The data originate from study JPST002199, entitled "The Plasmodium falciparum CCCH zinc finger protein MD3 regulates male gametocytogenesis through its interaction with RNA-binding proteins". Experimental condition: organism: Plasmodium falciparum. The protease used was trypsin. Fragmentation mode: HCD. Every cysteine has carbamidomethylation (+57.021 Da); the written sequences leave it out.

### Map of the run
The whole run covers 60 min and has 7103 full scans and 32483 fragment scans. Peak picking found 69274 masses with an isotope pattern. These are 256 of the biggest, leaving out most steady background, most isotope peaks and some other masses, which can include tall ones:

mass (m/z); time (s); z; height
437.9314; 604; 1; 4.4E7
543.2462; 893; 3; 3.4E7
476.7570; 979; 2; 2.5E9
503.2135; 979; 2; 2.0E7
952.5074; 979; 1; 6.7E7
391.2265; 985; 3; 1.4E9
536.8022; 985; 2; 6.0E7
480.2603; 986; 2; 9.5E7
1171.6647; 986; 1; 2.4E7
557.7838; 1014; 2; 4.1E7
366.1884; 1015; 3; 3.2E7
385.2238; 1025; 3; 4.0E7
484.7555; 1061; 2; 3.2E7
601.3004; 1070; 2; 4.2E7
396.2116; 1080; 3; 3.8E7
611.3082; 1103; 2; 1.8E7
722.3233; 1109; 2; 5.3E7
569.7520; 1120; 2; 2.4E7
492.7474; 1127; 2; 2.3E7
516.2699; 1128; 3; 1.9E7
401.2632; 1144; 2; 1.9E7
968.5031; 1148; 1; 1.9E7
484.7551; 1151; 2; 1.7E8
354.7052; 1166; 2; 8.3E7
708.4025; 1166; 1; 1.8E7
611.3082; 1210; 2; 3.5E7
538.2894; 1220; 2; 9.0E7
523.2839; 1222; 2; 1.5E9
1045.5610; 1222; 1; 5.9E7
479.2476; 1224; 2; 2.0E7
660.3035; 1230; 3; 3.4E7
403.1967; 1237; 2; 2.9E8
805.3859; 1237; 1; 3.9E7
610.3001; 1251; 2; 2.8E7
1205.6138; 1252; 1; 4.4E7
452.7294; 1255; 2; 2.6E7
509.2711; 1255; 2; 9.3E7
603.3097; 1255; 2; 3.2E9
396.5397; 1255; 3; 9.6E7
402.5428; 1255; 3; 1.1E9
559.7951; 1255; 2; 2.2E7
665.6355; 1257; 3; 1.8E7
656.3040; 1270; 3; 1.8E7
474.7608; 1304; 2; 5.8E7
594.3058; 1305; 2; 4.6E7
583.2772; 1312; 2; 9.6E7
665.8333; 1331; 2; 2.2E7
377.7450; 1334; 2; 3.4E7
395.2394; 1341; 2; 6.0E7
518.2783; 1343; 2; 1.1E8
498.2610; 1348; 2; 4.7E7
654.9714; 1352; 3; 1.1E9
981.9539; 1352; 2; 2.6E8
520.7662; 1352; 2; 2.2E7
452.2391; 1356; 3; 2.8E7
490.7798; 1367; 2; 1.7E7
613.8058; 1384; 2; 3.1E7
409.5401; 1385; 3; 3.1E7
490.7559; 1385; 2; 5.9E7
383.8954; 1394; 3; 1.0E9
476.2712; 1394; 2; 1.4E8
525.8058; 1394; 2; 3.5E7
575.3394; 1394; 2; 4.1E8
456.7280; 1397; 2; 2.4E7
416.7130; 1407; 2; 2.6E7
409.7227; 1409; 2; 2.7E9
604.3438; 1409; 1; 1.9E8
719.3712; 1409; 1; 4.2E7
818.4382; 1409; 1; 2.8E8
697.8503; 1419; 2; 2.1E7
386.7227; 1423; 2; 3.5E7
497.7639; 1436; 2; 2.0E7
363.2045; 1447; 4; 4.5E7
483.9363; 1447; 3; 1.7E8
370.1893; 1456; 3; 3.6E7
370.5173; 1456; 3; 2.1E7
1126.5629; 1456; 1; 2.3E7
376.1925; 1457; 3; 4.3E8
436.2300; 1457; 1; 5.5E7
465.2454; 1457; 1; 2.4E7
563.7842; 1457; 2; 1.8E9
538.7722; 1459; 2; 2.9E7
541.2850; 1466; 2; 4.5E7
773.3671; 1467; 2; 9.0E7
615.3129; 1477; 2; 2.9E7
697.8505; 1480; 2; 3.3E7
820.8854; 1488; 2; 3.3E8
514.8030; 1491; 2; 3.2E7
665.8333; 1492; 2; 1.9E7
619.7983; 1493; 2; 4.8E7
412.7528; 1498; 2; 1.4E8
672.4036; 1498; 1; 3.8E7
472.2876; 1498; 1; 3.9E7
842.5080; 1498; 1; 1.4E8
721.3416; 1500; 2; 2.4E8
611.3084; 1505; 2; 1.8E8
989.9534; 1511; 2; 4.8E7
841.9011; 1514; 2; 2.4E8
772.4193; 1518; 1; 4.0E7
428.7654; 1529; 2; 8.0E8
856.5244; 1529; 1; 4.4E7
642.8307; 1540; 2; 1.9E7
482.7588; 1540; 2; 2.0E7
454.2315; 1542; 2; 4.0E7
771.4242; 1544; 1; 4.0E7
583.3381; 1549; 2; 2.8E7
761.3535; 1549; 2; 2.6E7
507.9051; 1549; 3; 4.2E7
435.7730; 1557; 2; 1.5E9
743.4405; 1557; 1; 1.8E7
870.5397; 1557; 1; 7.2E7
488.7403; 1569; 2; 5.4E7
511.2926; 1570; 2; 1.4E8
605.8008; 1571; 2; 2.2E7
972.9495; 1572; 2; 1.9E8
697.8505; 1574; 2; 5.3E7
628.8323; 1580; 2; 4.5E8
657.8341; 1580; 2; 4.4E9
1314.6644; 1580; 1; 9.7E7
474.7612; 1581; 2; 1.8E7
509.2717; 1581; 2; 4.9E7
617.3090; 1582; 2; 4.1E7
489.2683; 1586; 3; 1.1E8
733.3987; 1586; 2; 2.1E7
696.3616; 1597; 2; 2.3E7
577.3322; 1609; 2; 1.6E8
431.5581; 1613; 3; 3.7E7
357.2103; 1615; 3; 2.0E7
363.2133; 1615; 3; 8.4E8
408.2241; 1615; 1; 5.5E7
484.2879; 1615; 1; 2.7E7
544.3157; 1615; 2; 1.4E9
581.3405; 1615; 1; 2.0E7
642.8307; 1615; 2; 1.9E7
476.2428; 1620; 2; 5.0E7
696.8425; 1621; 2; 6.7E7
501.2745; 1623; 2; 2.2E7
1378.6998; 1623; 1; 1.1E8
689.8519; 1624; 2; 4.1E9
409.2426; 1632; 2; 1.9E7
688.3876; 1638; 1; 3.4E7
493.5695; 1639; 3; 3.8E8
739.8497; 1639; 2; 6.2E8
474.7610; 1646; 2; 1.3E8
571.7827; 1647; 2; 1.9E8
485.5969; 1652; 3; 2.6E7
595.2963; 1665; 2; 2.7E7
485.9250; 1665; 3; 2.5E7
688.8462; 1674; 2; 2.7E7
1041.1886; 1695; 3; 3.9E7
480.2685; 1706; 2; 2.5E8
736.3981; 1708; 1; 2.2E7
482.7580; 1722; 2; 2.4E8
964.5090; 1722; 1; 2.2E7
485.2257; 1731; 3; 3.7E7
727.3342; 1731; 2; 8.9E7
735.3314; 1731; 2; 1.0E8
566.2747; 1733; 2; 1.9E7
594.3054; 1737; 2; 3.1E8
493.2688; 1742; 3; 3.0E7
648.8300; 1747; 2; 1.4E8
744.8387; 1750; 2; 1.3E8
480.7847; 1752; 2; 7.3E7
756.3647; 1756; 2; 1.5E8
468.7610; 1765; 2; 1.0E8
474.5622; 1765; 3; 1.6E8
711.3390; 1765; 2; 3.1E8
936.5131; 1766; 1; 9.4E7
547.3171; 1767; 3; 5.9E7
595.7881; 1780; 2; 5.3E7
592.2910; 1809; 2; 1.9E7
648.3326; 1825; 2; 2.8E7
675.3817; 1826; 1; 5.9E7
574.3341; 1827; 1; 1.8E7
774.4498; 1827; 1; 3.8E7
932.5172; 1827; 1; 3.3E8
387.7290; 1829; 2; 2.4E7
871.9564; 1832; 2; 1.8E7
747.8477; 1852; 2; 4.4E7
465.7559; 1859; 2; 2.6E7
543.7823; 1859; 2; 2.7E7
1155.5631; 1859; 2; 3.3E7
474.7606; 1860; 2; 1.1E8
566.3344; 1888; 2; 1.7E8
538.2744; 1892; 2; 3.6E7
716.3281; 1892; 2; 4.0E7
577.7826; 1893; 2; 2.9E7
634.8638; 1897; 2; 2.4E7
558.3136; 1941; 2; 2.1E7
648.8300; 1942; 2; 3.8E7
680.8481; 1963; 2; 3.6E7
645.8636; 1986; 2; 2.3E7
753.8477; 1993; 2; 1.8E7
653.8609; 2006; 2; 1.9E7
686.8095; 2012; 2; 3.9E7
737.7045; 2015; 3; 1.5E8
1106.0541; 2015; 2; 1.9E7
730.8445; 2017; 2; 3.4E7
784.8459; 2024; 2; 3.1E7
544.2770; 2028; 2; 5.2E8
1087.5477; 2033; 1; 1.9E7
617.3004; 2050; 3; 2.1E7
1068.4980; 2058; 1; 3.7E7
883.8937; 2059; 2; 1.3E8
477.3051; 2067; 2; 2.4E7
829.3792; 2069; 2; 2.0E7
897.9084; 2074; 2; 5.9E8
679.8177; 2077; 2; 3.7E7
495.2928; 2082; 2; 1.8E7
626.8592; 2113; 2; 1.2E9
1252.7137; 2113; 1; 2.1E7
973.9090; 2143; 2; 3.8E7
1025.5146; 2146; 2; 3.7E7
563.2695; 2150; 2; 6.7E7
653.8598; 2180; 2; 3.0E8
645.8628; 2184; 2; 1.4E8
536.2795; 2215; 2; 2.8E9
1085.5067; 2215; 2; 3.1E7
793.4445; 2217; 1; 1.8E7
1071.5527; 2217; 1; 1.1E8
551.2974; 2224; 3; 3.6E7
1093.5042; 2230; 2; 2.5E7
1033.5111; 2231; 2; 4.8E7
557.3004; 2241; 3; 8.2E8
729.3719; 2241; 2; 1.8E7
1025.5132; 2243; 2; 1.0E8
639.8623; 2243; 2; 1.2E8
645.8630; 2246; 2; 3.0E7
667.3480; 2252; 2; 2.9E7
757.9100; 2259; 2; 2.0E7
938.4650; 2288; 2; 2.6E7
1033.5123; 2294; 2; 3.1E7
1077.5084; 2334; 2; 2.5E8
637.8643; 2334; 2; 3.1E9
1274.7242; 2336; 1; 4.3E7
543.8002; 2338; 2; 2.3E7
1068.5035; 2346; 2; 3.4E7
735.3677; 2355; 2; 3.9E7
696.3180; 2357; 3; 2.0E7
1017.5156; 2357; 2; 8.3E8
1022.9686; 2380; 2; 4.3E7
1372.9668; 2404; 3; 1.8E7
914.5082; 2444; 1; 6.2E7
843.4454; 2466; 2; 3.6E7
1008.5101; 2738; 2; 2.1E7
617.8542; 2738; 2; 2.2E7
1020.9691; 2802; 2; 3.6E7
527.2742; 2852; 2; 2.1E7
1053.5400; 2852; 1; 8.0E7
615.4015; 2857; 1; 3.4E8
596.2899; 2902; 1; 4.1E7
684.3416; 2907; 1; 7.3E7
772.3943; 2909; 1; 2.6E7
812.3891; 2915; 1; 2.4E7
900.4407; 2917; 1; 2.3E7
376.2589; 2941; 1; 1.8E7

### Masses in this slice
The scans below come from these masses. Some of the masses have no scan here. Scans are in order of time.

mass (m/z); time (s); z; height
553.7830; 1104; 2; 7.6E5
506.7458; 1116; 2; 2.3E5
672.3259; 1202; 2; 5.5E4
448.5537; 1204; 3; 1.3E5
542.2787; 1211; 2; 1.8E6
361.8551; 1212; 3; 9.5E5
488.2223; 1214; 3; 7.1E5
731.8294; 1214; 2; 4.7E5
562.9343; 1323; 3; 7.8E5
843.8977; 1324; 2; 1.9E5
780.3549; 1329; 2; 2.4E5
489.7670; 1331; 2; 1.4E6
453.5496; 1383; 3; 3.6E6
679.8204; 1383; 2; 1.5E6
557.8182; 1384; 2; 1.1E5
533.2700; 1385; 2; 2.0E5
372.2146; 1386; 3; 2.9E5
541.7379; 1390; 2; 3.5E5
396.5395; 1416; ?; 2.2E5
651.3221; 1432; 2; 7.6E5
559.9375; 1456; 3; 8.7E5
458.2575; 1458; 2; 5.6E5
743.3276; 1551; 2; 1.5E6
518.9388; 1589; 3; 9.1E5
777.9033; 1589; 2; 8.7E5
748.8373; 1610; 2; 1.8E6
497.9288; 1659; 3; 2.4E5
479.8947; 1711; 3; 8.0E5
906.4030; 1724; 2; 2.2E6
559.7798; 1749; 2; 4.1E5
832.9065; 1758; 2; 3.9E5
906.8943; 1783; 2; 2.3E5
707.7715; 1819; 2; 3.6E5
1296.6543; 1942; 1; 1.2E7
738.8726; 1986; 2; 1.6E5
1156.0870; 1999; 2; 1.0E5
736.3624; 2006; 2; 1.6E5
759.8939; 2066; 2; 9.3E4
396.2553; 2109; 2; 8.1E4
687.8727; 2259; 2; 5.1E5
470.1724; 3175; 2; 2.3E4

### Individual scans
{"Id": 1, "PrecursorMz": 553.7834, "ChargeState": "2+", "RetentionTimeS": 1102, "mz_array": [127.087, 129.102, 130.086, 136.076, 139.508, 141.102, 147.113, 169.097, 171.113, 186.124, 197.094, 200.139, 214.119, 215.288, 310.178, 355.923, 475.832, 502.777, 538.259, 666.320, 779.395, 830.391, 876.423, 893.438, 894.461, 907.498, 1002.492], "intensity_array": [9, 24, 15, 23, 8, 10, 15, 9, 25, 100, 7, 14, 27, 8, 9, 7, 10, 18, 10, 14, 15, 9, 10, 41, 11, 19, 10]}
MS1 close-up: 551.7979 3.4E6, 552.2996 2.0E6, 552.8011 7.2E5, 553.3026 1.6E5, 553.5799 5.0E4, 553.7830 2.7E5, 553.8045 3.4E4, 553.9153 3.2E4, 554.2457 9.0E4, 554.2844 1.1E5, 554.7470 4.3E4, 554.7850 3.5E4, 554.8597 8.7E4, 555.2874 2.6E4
Call: NVNIQNNYK
Posterior probability: 99%
Labelled peaks: y1 = 147.113, y2 = 310.178, y4 = 538.259, y5 = 666.320, y6 = 779.395, y7 = 893.438, b2 = 214.119, y1-H2O = 129.102, y1-NH3 = 130.086, y7-NH3 = 876.423, b2-NH3 = 197.094, a2 = 186.124, imm Y = 136.076

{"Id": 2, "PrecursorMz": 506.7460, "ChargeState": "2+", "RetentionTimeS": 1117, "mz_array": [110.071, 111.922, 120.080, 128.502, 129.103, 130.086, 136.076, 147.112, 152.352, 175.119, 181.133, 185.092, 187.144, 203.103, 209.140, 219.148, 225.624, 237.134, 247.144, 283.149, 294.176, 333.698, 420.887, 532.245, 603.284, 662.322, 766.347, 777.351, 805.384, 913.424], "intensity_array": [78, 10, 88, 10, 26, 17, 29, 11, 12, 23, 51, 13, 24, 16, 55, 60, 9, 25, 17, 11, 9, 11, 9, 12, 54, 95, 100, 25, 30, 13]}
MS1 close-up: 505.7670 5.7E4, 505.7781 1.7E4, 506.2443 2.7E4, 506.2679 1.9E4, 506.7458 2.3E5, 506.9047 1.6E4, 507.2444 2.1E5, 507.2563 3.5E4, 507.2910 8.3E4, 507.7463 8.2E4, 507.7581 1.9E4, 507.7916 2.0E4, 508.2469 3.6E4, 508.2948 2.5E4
Call: VFYANNER
Posterior probability: 99%
Labelled peaks: y1 = 175.119, y4 = 532.245, y5 = 603.284, y6 = 766.347, y7 = 913.424, b2 = 247.144, a2 = 219.148, imm F = 120.080, imm Y = 136.076

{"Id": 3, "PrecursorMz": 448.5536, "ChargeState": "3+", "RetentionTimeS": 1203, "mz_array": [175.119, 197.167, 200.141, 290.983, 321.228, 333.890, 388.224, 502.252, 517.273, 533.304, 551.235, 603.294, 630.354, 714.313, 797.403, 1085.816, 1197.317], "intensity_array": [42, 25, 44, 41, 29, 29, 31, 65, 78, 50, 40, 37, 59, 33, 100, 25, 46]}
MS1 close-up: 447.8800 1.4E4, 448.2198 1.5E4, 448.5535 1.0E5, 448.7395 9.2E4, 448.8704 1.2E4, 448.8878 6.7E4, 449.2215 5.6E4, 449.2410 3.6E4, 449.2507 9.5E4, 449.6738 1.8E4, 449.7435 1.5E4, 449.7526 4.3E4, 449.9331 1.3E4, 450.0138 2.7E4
Call: NAHNNYLENVR
Posterior probability: 99%
Labelled peaks: y1 = 175.119, y3 = 388.224, y4 = 517.273, y5 = 630.354, b5 = 551.235, y8-H2O^2+ = 502.252

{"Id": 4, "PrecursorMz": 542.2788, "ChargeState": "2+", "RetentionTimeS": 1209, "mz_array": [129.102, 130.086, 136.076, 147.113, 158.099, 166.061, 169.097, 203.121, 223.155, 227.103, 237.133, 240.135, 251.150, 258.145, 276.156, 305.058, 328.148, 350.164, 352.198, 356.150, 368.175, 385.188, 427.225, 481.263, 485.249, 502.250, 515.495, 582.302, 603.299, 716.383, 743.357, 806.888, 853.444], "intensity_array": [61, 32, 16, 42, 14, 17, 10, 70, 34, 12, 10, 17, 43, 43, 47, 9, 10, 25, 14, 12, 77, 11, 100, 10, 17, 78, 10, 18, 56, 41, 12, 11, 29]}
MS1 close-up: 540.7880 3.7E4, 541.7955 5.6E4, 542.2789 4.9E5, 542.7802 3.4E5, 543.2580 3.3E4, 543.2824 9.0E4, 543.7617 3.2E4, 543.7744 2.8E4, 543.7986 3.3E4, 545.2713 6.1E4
Call: MVHLTPEEK
Posterior probability: 99%
Labelled peaks: y1 = 147.113, y2 = 276.156, y4 = 502.250, y5 = 603.299, y6 = 716.383, y7 = 853.444, y7^2+ = 427.225, b3 = 368.175, b4 = 481.263, b5 = 582.302, y1-H2O = 129.102, y1-NH3 = 130.086, y2-H2O = 258.145, b3-H2O = 350.164, a2 = 203.121, int. HL-CO = 223.155, int. PE = 227.103, int. VH = 237.133, int. HL = 251.150, int. TPE = 328.148, int. HLT = 352.198

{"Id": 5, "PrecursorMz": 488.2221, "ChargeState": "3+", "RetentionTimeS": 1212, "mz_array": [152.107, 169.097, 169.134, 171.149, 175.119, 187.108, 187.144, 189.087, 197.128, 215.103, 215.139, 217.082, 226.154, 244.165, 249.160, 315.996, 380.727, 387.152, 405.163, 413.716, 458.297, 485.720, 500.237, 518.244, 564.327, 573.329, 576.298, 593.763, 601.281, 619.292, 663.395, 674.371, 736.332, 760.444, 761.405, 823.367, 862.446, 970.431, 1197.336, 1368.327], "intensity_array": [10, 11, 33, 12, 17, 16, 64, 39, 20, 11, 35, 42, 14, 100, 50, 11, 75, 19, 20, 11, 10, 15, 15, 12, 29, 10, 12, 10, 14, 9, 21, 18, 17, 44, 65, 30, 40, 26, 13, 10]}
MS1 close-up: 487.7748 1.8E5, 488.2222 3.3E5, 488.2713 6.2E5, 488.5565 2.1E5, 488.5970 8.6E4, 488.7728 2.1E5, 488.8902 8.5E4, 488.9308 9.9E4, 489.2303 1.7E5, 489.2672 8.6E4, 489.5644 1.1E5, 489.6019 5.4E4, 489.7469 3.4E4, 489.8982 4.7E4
Call: YISEFSCDEGKK
Posterior probability: 90%
Labelled peaks: y5 = 576.298, y6 = 736.332, y7 = 823.367, y8 = 970.431, y8^2+ = 485.720, y10^2+ = 593.763, a2 = 249.160

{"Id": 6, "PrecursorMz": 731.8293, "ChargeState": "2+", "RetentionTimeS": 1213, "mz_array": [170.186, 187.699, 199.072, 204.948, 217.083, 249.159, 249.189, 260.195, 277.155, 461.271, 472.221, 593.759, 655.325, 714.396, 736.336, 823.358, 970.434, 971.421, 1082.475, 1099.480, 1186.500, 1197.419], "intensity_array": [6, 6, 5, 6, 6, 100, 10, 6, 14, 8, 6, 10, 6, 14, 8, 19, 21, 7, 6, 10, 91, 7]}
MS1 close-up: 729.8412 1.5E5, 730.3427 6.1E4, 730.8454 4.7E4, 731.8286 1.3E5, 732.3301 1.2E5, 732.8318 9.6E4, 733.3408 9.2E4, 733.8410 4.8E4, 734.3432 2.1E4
Same neutral mass as scan 5, at another charge and at about the same time. The peaks in common include scan 5's y6, y7, y8 and y10^2+.
Call: YISEFSCDEGKK
Posterior probability: 99%
Labelled peaks: y4 = 461.271, y6 = 736.336, y7 = 823.358, y8 = 970.434, y9 = 1099.480, y10 = 1186.500, y10^2+ = 593.759, b2 = 277.155, a2 = 249.159, int. SE-H2O = 199.072, int. SE = 217.083

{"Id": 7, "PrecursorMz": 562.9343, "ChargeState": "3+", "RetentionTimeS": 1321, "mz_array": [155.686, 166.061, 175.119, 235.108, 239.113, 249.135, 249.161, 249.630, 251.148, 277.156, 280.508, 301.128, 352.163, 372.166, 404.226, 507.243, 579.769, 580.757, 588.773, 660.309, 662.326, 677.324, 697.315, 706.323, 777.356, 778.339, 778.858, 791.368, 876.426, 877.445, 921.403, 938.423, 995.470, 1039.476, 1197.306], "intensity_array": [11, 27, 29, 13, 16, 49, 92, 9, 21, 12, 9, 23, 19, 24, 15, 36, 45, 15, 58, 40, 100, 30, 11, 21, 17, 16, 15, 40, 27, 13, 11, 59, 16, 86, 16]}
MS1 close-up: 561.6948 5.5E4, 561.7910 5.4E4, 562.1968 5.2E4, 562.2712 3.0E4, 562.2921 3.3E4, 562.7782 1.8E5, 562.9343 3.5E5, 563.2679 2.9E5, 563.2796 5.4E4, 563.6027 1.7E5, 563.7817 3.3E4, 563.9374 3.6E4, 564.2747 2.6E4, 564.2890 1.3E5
Call: LYAYHTFNGSEQTR
Posterior probability: 99%
Labelled peaks: y1 = 175.119, y3 = 404.226, y6 = 677.324, y7 = 791.368, y8 = 938.423, y9 = 1039.476, y10^2+ = 588.773, b2 = 277.156, b12^2+ = 706.323, y8-NH3 = 921.403, y10-H2O^2+ = 579.769, b12-H2O^2+ = 697.315, a2 = 249.161, int. YA = 235.108, int. HT = 239.113, int. YH = 301.128, int. AYH = 372.166

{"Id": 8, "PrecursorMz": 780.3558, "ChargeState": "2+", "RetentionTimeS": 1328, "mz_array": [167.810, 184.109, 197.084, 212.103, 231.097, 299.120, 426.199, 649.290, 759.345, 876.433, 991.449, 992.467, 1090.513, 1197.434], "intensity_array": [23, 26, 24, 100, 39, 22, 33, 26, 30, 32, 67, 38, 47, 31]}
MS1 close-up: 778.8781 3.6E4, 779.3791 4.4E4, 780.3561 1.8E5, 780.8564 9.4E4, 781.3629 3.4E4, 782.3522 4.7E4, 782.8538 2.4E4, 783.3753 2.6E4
Call: EEPNVDVQMEQNK
Posterior probability: 90%
Labelled peaks: y5 = 649.290, y7 = 876.433, y8 = 991.449, y9 = 1090.513, y6-H2O = 759.345, a2 = 231.097, int. PN-CO = 184.109, int. PN = 212.103, int. PNVD = 426.199

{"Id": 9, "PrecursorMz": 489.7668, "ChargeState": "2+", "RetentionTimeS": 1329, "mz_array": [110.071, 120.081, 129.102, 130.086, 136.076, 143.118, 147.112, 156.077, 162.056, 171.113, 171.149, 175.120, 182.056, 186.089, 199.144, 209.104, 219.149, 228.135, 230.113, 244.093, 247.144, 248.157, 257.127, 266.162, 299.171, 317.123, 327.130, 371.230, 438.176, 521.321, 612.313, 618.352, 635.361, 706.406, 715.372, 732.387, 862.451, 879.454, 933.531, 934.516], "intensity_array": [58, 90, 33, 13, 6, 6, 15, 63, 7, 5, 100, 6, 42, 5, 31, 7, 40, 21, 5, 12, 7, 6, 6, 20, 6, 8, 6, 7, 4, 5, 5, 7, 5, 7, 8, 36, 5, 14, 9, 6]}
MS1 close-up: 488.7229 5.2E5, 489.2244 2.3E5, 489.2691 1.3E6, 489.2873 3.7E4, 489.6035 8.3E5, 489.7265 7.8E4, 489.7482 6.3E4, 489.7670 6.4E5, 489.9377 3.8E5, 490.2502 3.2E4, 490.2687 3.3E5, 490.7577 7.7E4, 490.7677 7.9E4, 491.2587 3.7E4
Call: VFNETQLK
Posterior probability: 99%
Labelled peaks: y1 = 147.112, y5 = 618.352, y6 = 732.387, y7 = 879.454, b2 = 247.144, y1-H2O = 129.102, y1-NH3 = 130.086, y3-NH3 = 371.230, a2 = 219.149, imm F = 120.081

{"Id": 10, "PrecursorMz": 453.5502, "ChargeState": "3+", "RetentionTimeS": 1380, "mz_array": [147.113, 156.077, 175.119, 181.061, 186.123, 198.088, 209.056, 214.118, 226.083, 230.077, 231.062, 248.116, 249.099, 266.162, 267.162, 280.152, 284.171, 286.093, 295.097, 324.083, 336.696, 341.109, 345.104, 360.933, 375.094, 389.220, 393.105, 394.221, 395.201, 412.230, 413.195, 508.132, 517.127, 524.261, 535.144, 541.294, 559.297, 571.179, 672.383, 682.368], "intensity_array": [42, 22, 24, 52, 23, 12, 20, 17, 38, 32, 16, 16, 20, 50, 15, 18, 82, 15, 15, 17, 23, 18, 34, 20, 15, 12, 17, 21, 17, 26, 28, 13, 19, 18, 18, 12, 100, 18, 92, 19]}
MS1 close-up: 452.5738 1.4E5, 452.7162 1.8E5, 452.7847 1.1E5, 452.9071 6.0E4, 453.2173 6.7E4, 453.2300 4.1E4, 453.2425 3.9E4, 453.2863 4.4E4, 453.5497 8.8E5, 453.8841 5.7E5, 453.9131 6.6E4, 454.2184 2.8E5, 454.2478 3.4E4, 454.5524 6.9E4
Call: ENDDNVLFQHK
Posterior probability: 99%
Labelled peaks: y1 = 147.113, y2 = 284.171, y3 = 412.230, y4 = 559.297, y4^2+ = 280.152, y5 = 672.383, y5^2+ = 336.696, y2-H2O = 266.162, y3-H2O = 394.221, y3-NH3 = 395.201, b2-H2O = 226.083, b3-H2O = 341.109, int. NV-CO = 186.123, int. NV = 214.118, int. ND = 230.077, int. DD = 231.062, int. NDD = 345.104, int. LFQ = 389.220, int. FQH = 413.195

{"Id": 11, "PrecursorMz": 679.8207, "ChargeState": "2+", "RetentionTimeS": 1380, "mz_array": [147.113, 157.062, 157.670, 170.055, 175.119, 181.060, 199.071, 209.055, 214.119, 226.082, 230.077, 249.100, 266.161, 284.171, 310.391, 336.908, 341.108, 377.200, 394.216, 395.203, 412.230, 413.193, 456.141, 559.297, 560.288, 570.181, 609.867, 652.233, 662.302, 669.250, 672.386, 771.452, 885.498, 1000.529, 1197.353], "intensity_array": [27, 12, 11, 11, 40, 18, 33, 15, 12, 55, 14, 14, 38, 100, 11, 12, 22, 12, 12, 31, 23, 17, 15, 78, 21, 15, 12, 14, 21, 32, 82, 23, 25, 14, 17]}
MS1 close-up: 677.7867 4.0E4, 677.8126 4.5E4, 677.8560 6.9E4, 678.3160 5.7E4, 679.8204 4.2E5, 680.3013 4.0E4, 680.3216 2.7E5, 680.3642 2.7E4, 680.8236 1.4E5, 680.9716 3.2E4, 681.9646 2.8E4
Same neutral mass as scan 10, at another charge and at about the same time. Recurring here: scan 10's y1, y2, y3, y4 and y5.
Call: ENDDNVLFQHK
Posterior probability: 99%
Labelled peaks: y1 = 147.113, y2 = 284.171, y3 = 412.230, y4 = 559.297, y5 = 672.386, y6 = 771.452, y7 = 885.498, y8 = 1000.529, y2-H2O = 266.161, y3-NH3 = 395.203, b2-H2O = 226.082, b3-H2O = 341.108, b4-H2O = 456.141, b5-H2O = 570.181, b6-H2O = 669.250, int. NV = 214.119, int. ND = 230.077, int. FQH = 413.193

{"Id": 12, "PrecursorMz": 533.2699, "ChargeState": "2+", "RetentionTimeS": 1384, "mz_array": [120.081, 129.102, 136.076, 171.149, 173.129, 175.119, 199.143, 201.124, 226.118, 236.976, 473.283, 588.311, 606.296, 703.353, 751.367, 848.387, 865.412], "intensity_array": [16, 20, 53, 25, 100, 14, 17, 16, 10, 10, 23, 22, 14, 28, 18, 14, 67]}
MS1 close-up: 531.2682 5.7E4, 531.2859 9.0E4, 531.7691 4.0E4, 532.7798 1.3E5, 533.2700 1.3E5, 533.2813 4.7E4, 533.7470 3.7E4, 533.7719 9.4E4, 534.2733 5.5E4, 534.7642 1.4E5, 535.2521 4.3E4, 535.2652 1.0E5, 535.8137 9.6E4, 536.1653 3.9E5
Call: SINYDINAR
Posterior probability: 99%
Labelled peaks: y1 = 175.119, y4 = 473.283, y5 = 588.311, y6 = 751.367, y7 = 865.412, b2 = 201.124, y7-NH3 = 848.387, a2 = 173.129, imm Y = 136.076

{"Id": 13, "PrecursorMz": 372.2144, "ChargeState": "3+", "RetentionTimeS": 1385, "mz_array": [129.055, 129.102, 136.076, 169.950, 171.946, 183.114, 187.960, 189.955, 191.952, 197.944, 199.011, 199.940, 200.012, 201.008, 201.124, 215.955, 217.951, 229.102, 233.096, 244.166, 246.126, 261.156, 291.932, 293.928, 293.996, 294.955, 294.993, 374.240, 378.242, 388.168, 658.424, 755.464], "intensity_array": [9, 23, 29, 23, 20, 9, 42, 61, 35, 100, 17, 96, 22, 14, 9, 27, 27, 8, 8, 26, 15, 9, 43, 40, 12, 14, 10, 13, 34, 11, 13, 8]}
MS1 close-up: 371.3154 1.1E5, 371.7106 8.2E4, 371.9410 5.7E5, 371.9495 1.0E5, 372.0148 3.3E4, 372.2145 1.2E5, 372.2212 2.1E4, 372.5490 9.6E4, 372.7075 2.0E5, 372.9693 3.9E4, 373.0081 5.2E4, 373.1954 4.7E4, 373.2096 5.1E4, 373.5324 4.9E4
Call: MEVPGKVIGGK
Posterior probability: 90%
Labelled peaks: y3 = 261.156, y4 = 374.240, y7 = 658.424, y8^2+ = 378.242, y1-H2O = 129.102, a2 = 233.096

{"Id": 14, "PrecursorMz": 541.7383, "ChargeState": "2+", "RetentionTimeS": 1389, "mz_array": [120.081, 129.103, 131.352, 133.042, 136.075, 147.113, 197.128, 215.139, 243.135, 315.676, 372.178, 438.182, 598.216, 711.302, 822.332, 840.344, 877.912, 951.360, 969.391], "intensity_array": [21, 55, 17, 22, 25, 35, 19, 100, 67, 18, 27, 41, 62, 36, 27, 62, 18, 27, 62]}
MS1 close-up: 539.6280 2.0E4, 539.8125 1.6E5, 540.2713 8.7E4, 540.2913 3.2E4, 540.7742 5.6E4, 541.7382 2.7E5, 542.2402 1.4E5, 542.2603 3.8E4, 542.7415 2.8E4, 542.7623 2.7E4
Call: IEELCCMK
Posterior probability: 99%
Labelled peaks: y1 = 147.113, y3 = 438.182, y4 = 598.216, y5 = 711.302, y6 = 840.344, y7 = 969.391, b2 = 243.135, b3 = 372.178, y1-H2O = 129.103, y6-H2O = 822.332, a2 = 215.139, imm C(cam) = 133.042

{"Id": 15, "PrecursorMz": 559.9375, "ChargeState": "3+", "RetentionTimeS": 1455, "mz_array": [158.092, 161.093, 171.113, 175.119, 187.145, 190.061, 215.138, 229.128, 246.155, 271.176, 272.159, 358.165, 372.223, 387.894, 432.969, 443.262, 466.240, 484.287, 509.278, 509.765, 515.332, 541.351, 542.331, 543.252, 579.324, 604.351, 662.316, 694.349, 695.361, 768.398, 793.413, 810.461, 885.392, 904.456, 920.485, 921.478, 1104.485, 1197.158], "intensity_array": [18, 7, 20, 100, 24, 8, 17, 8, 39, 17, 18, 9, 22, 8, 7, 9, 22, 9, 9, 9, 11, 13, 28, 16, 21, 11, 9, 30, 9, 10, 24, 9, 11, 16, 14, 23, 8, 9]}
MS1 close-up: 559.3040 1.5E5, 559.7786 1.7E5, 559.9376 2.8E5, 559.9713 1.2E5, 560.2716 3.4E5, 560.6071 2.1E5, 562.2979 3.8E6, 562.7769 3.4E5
Call: YNDGHAVQVDIYQR
Posterior probability: 90%
Labelled peaks: y1 = 175.119, y3 = 466.240, y4 = 579.324, y5 = 694.349, y6 = 793.413, y7 = 921.478, b8 = 885.392, y1-NH3 = 158.092, y7-NH3 = 904.456, int. AV = 171.113

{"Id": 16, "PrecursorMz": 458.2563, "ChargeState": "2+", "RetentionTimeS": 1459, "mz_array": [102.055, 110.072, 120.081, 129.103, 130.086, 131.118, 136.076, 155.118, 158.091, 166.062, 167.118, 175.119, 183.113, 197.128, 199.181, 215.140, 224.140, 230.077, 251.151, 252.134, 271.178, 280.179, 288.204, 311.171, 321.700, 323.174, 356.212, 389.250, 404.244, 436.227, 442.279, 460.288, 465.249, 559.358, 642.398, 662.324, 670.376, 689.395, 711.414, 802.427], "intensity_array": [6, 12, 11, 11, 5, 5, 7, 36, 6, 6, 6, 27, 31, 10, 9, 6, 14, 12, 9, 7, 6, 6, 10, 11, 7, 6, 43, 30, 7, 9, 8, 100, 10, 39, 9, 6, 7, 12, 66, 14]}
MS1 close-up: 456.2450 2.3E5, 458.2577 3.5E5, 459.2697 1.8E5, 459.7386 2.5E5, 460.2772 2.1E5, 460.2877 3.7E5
Call: LHFETIR
Posterior probability: 65%
Labelled peaks: y1 = 175.119, y2 = 288.204, y3 = 389.250, y6 = 802.427, b2 = 251.151, y1-NH3 = 158.091, y2-NH3 = 271.178, imm E = 102.055, imm H = 110.072, imm F = 120.081

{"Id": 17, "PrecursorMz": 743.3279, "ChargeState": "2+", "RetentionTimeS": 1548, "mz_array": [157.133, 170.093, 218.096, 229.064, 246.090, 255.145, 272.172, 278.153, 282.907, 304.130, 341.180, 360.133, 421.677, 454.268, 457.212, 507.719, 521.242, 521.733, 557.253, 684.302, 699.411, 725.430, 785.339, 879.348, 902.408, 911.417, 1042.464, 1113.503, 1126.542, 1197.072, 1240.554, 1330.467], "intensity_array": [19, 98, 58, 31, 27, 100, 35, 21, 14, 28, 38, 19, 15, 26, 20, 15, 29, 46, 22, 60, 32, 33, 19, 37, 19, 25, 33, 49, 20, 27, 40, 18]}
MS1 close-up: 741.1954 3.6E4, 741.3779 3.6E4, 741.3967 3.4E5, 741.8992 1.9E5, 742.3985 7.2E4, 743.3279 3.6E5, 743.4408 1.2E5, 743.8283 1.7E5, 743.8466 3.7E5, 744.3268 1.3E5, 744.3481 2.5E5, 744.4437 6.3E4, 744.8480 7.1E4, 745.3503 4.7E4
Call: NMNTNNIYNEMK
Posterior probability: 99%
Labelled peaks: y2 = 278.153, y4 = 521.242, y5 = 684.302, y7 = 911.417, y9 = 1126.542, y10 = 1240.554, b2 = 246.090, b3 = 360.133, b2-NH3 = 229.064, b7-NH3 = 785.339, a2 = 218.096

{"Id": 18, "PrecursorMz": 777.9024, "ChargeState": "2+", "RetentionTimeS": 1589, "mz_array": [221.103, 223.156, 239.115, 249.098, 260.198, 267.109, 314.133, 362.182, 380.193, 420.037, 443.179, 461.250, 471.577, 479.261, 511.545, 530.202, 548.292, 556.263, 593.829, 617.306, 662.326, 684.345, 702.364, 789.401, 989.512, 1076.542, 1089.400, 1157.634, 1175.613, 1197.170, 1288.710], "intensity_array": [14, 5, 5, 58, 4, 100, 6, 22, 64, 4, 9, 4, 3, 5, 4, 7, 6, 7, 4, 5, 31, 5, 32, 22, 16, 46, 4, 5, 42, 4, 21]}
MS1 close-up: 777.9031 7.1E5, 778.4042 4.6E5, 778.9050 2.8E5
Call: EHIVSSISPTDELK
Posterior probability: 99%
Labelled peaks: y2 = 260.198, y6 = 702.364, y7 = 789.401, y9 = 989.512, y10 = 1076.542, y11 = 1175.613, y12 = 1288.710, b2 = 267.109, b3 = 380.193, b4 = 479.261, y6-H2O = 684.345, b2-H2O = 249.098, b3-H2O = 362.182, b4-H2O = 461.250, b5-H2O = 548.292, a2 = 239.115, int. PTD = 314.133, int. PTDE = 443.179, int. PTDEL = 556.263

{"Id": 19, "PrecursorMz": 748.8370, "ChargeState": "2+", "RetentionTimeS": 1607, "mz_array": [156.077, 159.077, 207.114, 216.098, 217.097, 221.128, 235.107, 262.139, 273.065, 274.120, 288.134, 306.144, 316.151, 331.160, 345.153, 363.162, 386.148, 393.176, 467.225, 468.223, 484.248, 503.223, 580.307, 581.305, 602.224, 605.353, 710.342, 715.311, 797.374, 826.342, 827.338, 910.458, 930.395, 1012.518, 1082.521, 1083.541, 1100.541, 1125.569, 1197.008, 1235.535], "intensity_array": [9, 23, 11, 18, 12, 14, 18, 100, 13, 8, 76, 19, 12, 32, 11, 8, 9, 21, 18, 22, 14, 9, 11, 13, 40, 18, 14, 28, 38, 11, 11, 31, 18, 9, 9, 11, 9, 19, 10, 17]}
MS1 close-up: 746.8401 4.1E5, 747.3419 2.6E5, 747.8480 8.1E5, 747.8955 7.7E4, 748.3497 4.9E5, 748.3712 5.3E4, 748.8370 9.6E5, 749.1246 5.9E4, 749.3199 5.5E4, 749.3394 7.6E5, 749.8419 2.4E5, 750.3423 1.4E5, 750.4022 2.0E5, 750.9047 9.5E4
Call: unidentified

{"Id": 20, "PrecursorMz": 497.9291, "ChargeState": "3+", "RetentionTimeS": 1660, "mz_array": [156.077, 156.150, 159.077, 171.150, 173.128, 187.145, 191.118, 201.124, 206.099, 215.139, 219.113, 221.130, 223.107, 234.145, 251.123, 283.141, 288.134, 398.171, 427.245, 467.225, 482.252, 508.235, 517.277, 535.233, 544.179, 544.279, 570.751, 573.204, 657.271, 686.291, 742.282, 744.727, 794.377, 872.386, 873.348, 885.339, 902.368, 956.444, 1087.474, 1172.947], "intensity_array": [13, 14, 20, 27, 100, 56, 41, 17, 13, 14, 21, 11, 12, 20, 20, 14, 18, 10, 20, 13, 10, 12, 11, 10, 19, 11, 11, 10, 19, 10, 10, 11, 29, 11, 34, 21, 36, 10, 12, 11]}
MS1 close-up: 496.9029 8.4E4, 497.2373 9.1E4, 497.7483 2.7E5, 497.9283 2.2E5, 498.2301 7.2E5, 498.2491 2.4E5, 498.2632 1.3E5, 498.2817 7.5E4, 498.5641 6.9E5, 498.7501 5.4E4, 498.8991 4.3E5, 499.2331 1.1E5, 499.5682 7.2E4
Call: not identified

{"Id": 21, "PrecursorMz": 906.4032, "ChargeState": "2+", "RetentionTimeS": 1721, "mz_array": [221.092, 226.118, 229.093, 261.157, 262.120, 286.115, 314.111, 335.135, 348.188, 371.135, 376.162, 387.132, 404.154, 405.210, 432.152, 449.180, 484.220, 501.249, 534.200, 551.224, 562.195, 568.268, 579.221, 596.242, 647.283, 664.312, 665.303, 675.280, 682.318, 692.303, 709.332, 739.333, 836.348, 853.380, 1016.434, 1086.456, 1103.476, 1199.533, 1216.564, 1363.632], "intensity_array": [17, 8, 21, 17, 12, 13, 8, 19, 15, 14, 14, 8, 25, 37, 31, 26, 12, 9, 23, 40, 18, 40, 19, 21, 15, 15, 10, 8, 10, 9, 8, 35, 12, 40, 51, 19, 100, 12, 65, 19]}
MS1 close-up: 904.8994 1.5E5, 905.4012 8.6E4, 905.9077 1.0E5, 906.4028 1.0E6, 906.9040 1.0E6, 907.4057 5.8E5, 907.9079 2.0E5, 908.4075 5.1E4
Call: YGNNFLSYNGNYGSNK
Posterior probability: 99%
Labelled peaks: y2 = 261.157, y3 = 348.188, y4 = 405.210, y5 = 568.268, y6 = 682.318, y7 = 739.333, y8 = 853.380, y9 = 1016.434, y10 = 1103.476, y11 = 1216.564, y12 = 1363.632, b2 = 221.092, b3 = 335.135, b4 = 449.180, b5 = 596.242, b6 = 709.332, y6-H2O = 664.312, y8-NH3 = 836.348, y10-NH3 = 1086.456, y11-NH3 = 1199.533, b4-NH3 = 432.152, b5-NH3 = 579.221, b6-NH3 = 692.303, int. NN = 229.093, int. NF = 262.120, int. GNN = 286.115, int. NNF = 376.162

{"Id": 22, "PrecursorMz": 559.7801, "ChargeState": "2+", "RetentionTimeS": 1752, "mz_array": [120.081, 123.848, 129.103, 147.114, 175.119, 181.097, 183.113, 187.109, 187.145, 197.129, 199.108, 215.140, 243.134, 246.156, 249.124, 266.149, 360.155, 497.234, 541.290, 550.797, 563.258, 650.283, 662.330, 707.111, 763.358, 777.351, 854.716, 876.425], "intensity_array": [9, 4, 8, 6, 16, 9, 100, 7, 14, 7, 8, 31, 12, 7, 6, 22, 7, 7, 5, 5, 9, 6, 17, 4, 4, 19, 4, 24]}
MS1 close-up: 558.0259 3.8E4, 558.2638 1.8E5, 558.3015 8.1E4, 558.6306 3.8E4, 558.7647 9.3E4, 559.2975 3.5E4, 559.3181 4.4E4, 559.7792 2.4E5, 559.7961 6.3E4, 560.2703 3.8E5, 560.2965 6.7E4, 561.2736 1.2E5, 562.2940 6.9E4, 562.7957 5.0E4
Call: EIVDVCLDR
Posterior probability: 99%
Labelled peaks: y1 = 175.119, y4 = 563.258, y5 = 662.330, y6 = 777.351, y7 = 876.425, b2 = 243.134, a2 = 215.140

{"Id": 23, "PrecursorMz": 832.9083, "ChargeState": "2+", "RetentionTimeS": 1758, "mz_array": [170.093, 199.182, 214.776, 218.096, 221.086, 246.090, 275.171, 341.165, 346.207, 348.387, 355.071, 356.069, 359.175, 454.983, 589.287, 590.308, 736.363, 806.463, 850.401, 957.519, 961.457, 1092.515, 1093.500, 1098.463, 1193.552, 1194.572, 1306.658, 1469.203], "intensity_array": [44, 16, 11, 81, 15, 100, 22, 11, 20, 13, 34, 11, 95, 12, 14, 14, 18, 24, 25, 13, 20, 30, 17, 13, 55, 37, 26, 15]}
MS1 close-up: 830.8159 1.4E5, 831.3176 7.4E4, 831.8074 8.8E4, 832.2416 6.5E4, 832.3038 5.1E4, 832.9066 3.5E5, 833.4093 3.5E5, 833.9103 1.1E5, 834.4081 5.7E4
Call: NMLLTNQNFNEAGAK
Posterior probability: 99%
Labelled peaks: y3 = 275.171, y4 = 346.207, y6 = 589.287, y7 = 736.363, y8 = 850.401, y10 = 1092.515, y11 = 1193.552, y12 = 1306.658, b2 = 246.090, b3 = 359.175, b3-H2O = 341.165, a2 = 218.096

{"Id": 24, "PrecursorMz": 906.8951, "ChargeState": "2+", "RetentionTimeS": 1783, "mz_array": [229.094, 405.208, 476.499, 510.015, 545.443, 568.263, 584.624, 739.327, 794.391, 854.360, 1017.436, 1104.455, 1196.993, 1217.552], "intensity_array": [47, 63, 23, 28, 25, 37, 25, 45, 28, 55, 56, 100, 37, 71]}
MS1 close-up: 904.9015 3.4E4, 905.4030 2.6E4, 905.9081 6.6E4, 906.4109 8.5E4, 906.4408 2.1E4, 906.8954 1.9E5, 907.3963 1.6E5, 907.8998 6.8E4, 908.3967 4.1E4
Relative to scan 21, this peptide measures about 0.98 Da heavier. Recurring here: scan 21's y4, y5 and y7. Shifted by that mass: scan 21's y8 to 854.360, y9 to 1017.436, y10 to 1104.455, y11 to 1217.552.
Call: YGNNFLSYN[Deamidated]GNYGSNK
Posterior probability: 85%
Labelled peaks: y4 = 405.208, y5 = 568.263, y7 = 739.327, y8 = 854.360, y9 = 1017.436, y10 = 1104.455, y11 = 1217.552, int. NN = 229.094

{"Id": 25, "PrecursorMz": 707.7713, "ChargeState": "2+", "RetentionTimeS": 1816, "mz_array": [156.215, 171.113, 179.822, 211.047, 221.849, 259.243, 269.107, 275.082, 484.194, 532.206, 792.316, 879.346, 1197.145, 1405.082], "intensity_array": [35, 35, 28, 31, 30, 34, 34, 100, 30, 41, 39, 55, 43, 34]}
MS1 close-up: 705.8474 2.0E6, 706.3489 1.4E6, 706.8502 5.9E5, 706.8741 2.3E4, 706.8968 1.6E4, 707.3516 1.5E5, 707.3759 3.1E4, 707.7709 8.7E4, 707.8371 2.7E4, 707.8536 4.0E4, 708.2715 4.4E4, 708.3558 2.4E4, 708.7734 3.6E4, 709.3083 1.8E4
Call: NCNFSPYHMNM
Posterior probability: 90%
Labelled peaks: y4 = 532.206, y6 = 792.316, y7 = 879.346, b2 = 275.082, int. HM = 269.107

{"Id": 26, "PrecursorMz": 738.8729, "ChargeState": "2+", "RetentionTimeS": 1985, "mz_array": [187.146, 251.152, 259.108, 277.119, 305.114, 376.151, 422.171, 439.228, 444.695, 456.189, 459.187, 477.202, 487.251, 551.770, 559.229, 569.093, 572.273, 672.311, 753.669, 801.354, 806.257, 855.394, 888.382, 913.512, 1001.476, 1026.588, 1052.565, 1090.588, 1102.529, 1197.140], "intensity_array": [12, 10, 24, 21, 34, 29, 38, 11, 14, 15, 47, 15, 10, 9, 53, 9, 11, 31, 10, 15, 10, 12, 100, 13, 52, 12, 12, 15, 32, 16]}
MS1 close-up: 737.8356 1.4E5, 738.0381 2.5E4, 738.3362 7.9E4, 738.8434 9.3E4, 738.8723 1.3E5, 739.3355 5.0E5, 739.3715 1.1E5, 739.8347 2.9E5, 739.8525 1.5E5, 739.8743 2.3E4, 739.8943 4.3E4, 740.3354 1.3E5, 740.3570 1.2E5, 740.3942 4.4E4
Call: GAFAKLSELHCDK with an M+1 precursor
Posterior probability: 99%
Labelled peaks: y3 = 422.171, y4 = 559.229, y5 = 672.311, y6 = 801.354, y7 = 888.382, y7^2+ = 444.695, y8 = 1001.476, int. LH = 251.152

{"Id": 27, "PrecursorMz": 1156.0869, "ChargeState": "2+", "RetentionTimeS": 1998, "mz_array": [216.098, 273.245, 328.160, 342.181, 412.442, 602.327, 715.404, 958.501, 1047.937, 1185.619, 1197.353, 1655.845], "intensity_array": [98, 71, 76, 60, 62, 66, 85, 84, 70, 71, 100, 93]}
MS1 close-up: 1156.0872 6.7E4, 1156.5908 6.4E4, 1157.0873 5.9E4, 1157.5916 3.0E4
Call: TNVNNINELNNINELNNINK
Posterior probability: 90%
Labelled peaks: y5 = 602.327, y6 = 715.404, y8 = 958.501, y10 = 1185.619, y14 = 1655.845, b2 = 216.098, int. NVN = 328.160, int. NNI = 342.181

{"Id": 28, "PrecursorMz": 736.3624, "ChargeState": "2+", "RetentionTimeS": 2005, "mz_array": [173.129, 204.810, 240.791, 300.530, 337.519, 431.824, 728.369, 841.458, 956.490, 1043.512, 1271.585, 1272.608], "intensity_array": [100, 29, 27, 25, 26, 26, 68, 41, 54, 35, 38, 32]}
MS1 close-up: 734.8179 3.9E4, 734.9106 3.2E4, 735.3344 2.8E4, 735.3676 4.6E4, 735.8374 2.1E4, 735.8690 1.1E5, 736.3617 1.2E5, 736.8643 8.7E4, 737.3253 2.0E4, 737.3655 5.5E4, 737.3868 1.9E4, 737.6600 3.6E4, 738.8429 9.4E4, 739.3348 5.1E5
Call: SINNSDIYNYLR
Posterior probability: 90%
Labelled peaks: y5 = 728.369, y6 = 841.458, y7 = 956.490, y8 = 1043.512, y10 = 1271.585, a2 = 173.129

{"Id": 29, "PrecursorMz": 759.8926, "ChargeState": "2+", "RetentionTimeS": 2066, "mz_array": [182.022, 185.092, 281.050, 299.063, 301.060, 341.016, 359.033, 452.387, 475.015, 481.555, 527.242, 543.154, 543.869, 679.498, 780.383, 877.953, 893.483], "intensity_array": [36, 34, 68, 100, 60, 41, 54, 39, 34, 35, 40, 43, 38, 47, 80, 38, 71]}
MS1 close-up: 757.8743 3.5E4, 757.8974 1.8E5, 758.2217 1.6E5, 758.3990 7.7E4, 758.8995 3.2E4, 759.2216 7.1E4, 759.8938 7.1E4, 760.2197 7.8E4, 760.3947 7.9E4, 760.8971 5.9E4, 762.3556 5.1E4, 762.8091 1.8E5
Call: VPSENVLGEVGSGFK
Posterior probability: 60%
Labelled peaks: y8 = 780.383, y9 = 893.483, b5 = 527.242

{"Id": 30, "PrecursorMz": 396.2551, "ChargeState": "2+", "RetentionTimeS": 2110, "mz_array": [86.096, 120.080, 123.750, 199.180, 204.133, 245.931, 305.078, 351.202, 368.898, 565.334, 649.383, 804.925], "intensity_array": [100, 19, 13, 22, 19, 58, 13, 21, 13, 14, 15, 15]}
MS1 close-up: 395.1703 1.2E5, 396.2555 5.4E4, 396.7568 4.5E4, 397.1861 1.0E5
Call: ILTIFGK
Posterior probability: 65%
Labelled peaks: y2 = 204.133, y3 = 351.202, y5 = 565.334, a2 = 199.180, imm L/I = 86.096, imm F = 120.080

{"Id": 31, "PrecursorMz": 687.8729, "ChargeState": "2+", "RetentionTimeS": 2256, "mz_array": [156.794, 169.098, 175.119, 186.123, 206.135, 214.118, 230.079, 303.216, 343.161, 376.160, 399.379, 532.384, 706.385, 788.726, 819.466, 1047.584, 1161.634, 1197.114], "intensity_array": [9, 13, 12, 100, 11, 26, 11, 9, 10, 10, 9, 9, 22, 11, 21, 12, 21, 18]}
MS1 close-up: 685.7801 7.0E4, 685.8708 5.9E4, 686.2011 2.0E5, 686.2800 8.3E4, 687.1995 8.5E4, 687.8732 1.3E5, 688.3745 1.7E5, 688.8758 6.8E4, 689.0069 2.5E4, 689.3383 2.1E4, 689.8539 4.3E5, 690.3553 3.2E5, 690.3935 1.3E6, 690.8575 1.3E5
Call: NVNDIINFNIAK
Posterior probability: 90%
Labelled peaks: y6 = 706.385, y7 = 819.466, y9 = 1047.584, y10 = 1161.634, b2 = 214.118, a2 = 186.123, int. ND = 230.079, int. NDI = 343.161, int. NFN = 376.160

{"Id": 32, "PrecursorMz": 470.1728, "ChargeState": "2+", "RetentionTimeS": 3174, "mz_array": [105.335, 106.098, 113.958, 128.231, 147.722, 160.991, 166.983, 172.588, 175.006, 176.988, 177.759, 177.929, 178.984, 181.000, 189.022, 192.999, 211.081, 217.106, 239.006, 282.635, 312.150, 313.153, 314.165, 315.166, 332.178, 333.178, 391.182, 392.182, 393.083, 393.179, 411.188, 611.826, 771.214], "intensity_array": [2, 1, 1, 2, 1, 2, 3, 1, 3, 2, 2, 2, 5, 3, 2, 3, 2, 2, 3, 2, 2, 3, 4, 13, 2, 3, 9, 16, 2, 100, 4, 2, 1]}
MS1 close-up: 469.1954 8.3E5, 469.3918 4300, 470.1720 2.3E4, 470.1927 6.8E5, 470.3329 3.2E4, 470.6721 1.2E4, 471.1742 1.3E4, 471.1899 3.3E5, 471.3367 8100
Call: no reliable match

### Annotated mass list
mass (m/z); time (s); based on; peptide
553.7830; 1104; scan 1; NVNIQNNYK
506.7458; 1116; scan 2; VFYANNER
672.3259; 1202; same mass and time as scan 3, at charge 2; NAHNNYLENVR
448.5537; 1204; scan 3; NAHNNYLENVR
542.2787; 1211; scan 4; MVHLTPEEK
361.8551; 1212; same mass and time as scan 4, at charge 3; MVHLTPEEK
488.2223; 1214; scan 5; YISEFSCDEGKK
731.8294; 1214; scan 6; YISEFSCDEGKK
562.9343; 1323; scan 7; LYAYHTFNGSEQTR
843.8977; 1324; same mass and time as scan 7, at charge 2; LYAYHTFNGSEQTR
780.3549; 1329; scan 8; EEPNVDVQMEQNK
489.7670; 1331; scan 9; VFNETQLK
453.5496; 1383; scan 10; ENDDNVLFQHK
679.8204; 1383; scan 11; ENDDNVLFQHK
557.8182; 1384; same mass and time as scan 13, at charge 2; MEVPGKVIGGK
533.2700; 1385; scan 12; SINYDINAR
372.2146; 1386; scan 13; MEVPGKVIGGK
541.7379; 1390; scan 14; IEELCCMK
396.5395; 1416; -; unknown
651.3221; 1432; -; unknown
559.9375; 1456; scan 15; YNDGHAVQVDIYQR
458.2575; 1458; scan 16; LHFETIR (uncertain)
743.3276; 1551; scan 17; NMNTNNIYNEMK
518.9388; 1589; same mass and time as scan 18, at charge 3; EHIVSSISPTDELK
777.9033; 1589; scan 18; EHIVSSISPTDELK
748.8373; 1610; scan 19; unknown
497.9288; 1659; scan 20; unknown
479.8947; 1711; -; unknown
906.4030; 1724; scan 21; YGNNFLSYNGNYGSNK
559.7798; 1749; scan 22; EIVDVCLDR
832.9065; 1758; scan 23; NMLLTNQNFNEAGAK
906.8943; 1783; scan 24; YGNNFLSYN[Deamidated]GNYGSNK
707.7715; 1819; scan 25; NCNFSPYHMNM
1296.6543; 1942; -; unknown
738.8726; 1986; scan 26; GAFAKLSELHCDK with an M+1 precursor
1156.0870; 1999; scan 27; TNVNNINELNNINELNNINK
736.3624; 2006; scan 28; SINNSDIYNYLR
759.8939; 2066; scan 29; VPSENVLGEVGSGFK (uncertain)
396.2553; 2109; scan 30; ILTIFGK (uncertain)
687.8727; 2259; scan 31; NVNDIINFNIAK
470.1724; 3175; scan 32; unknown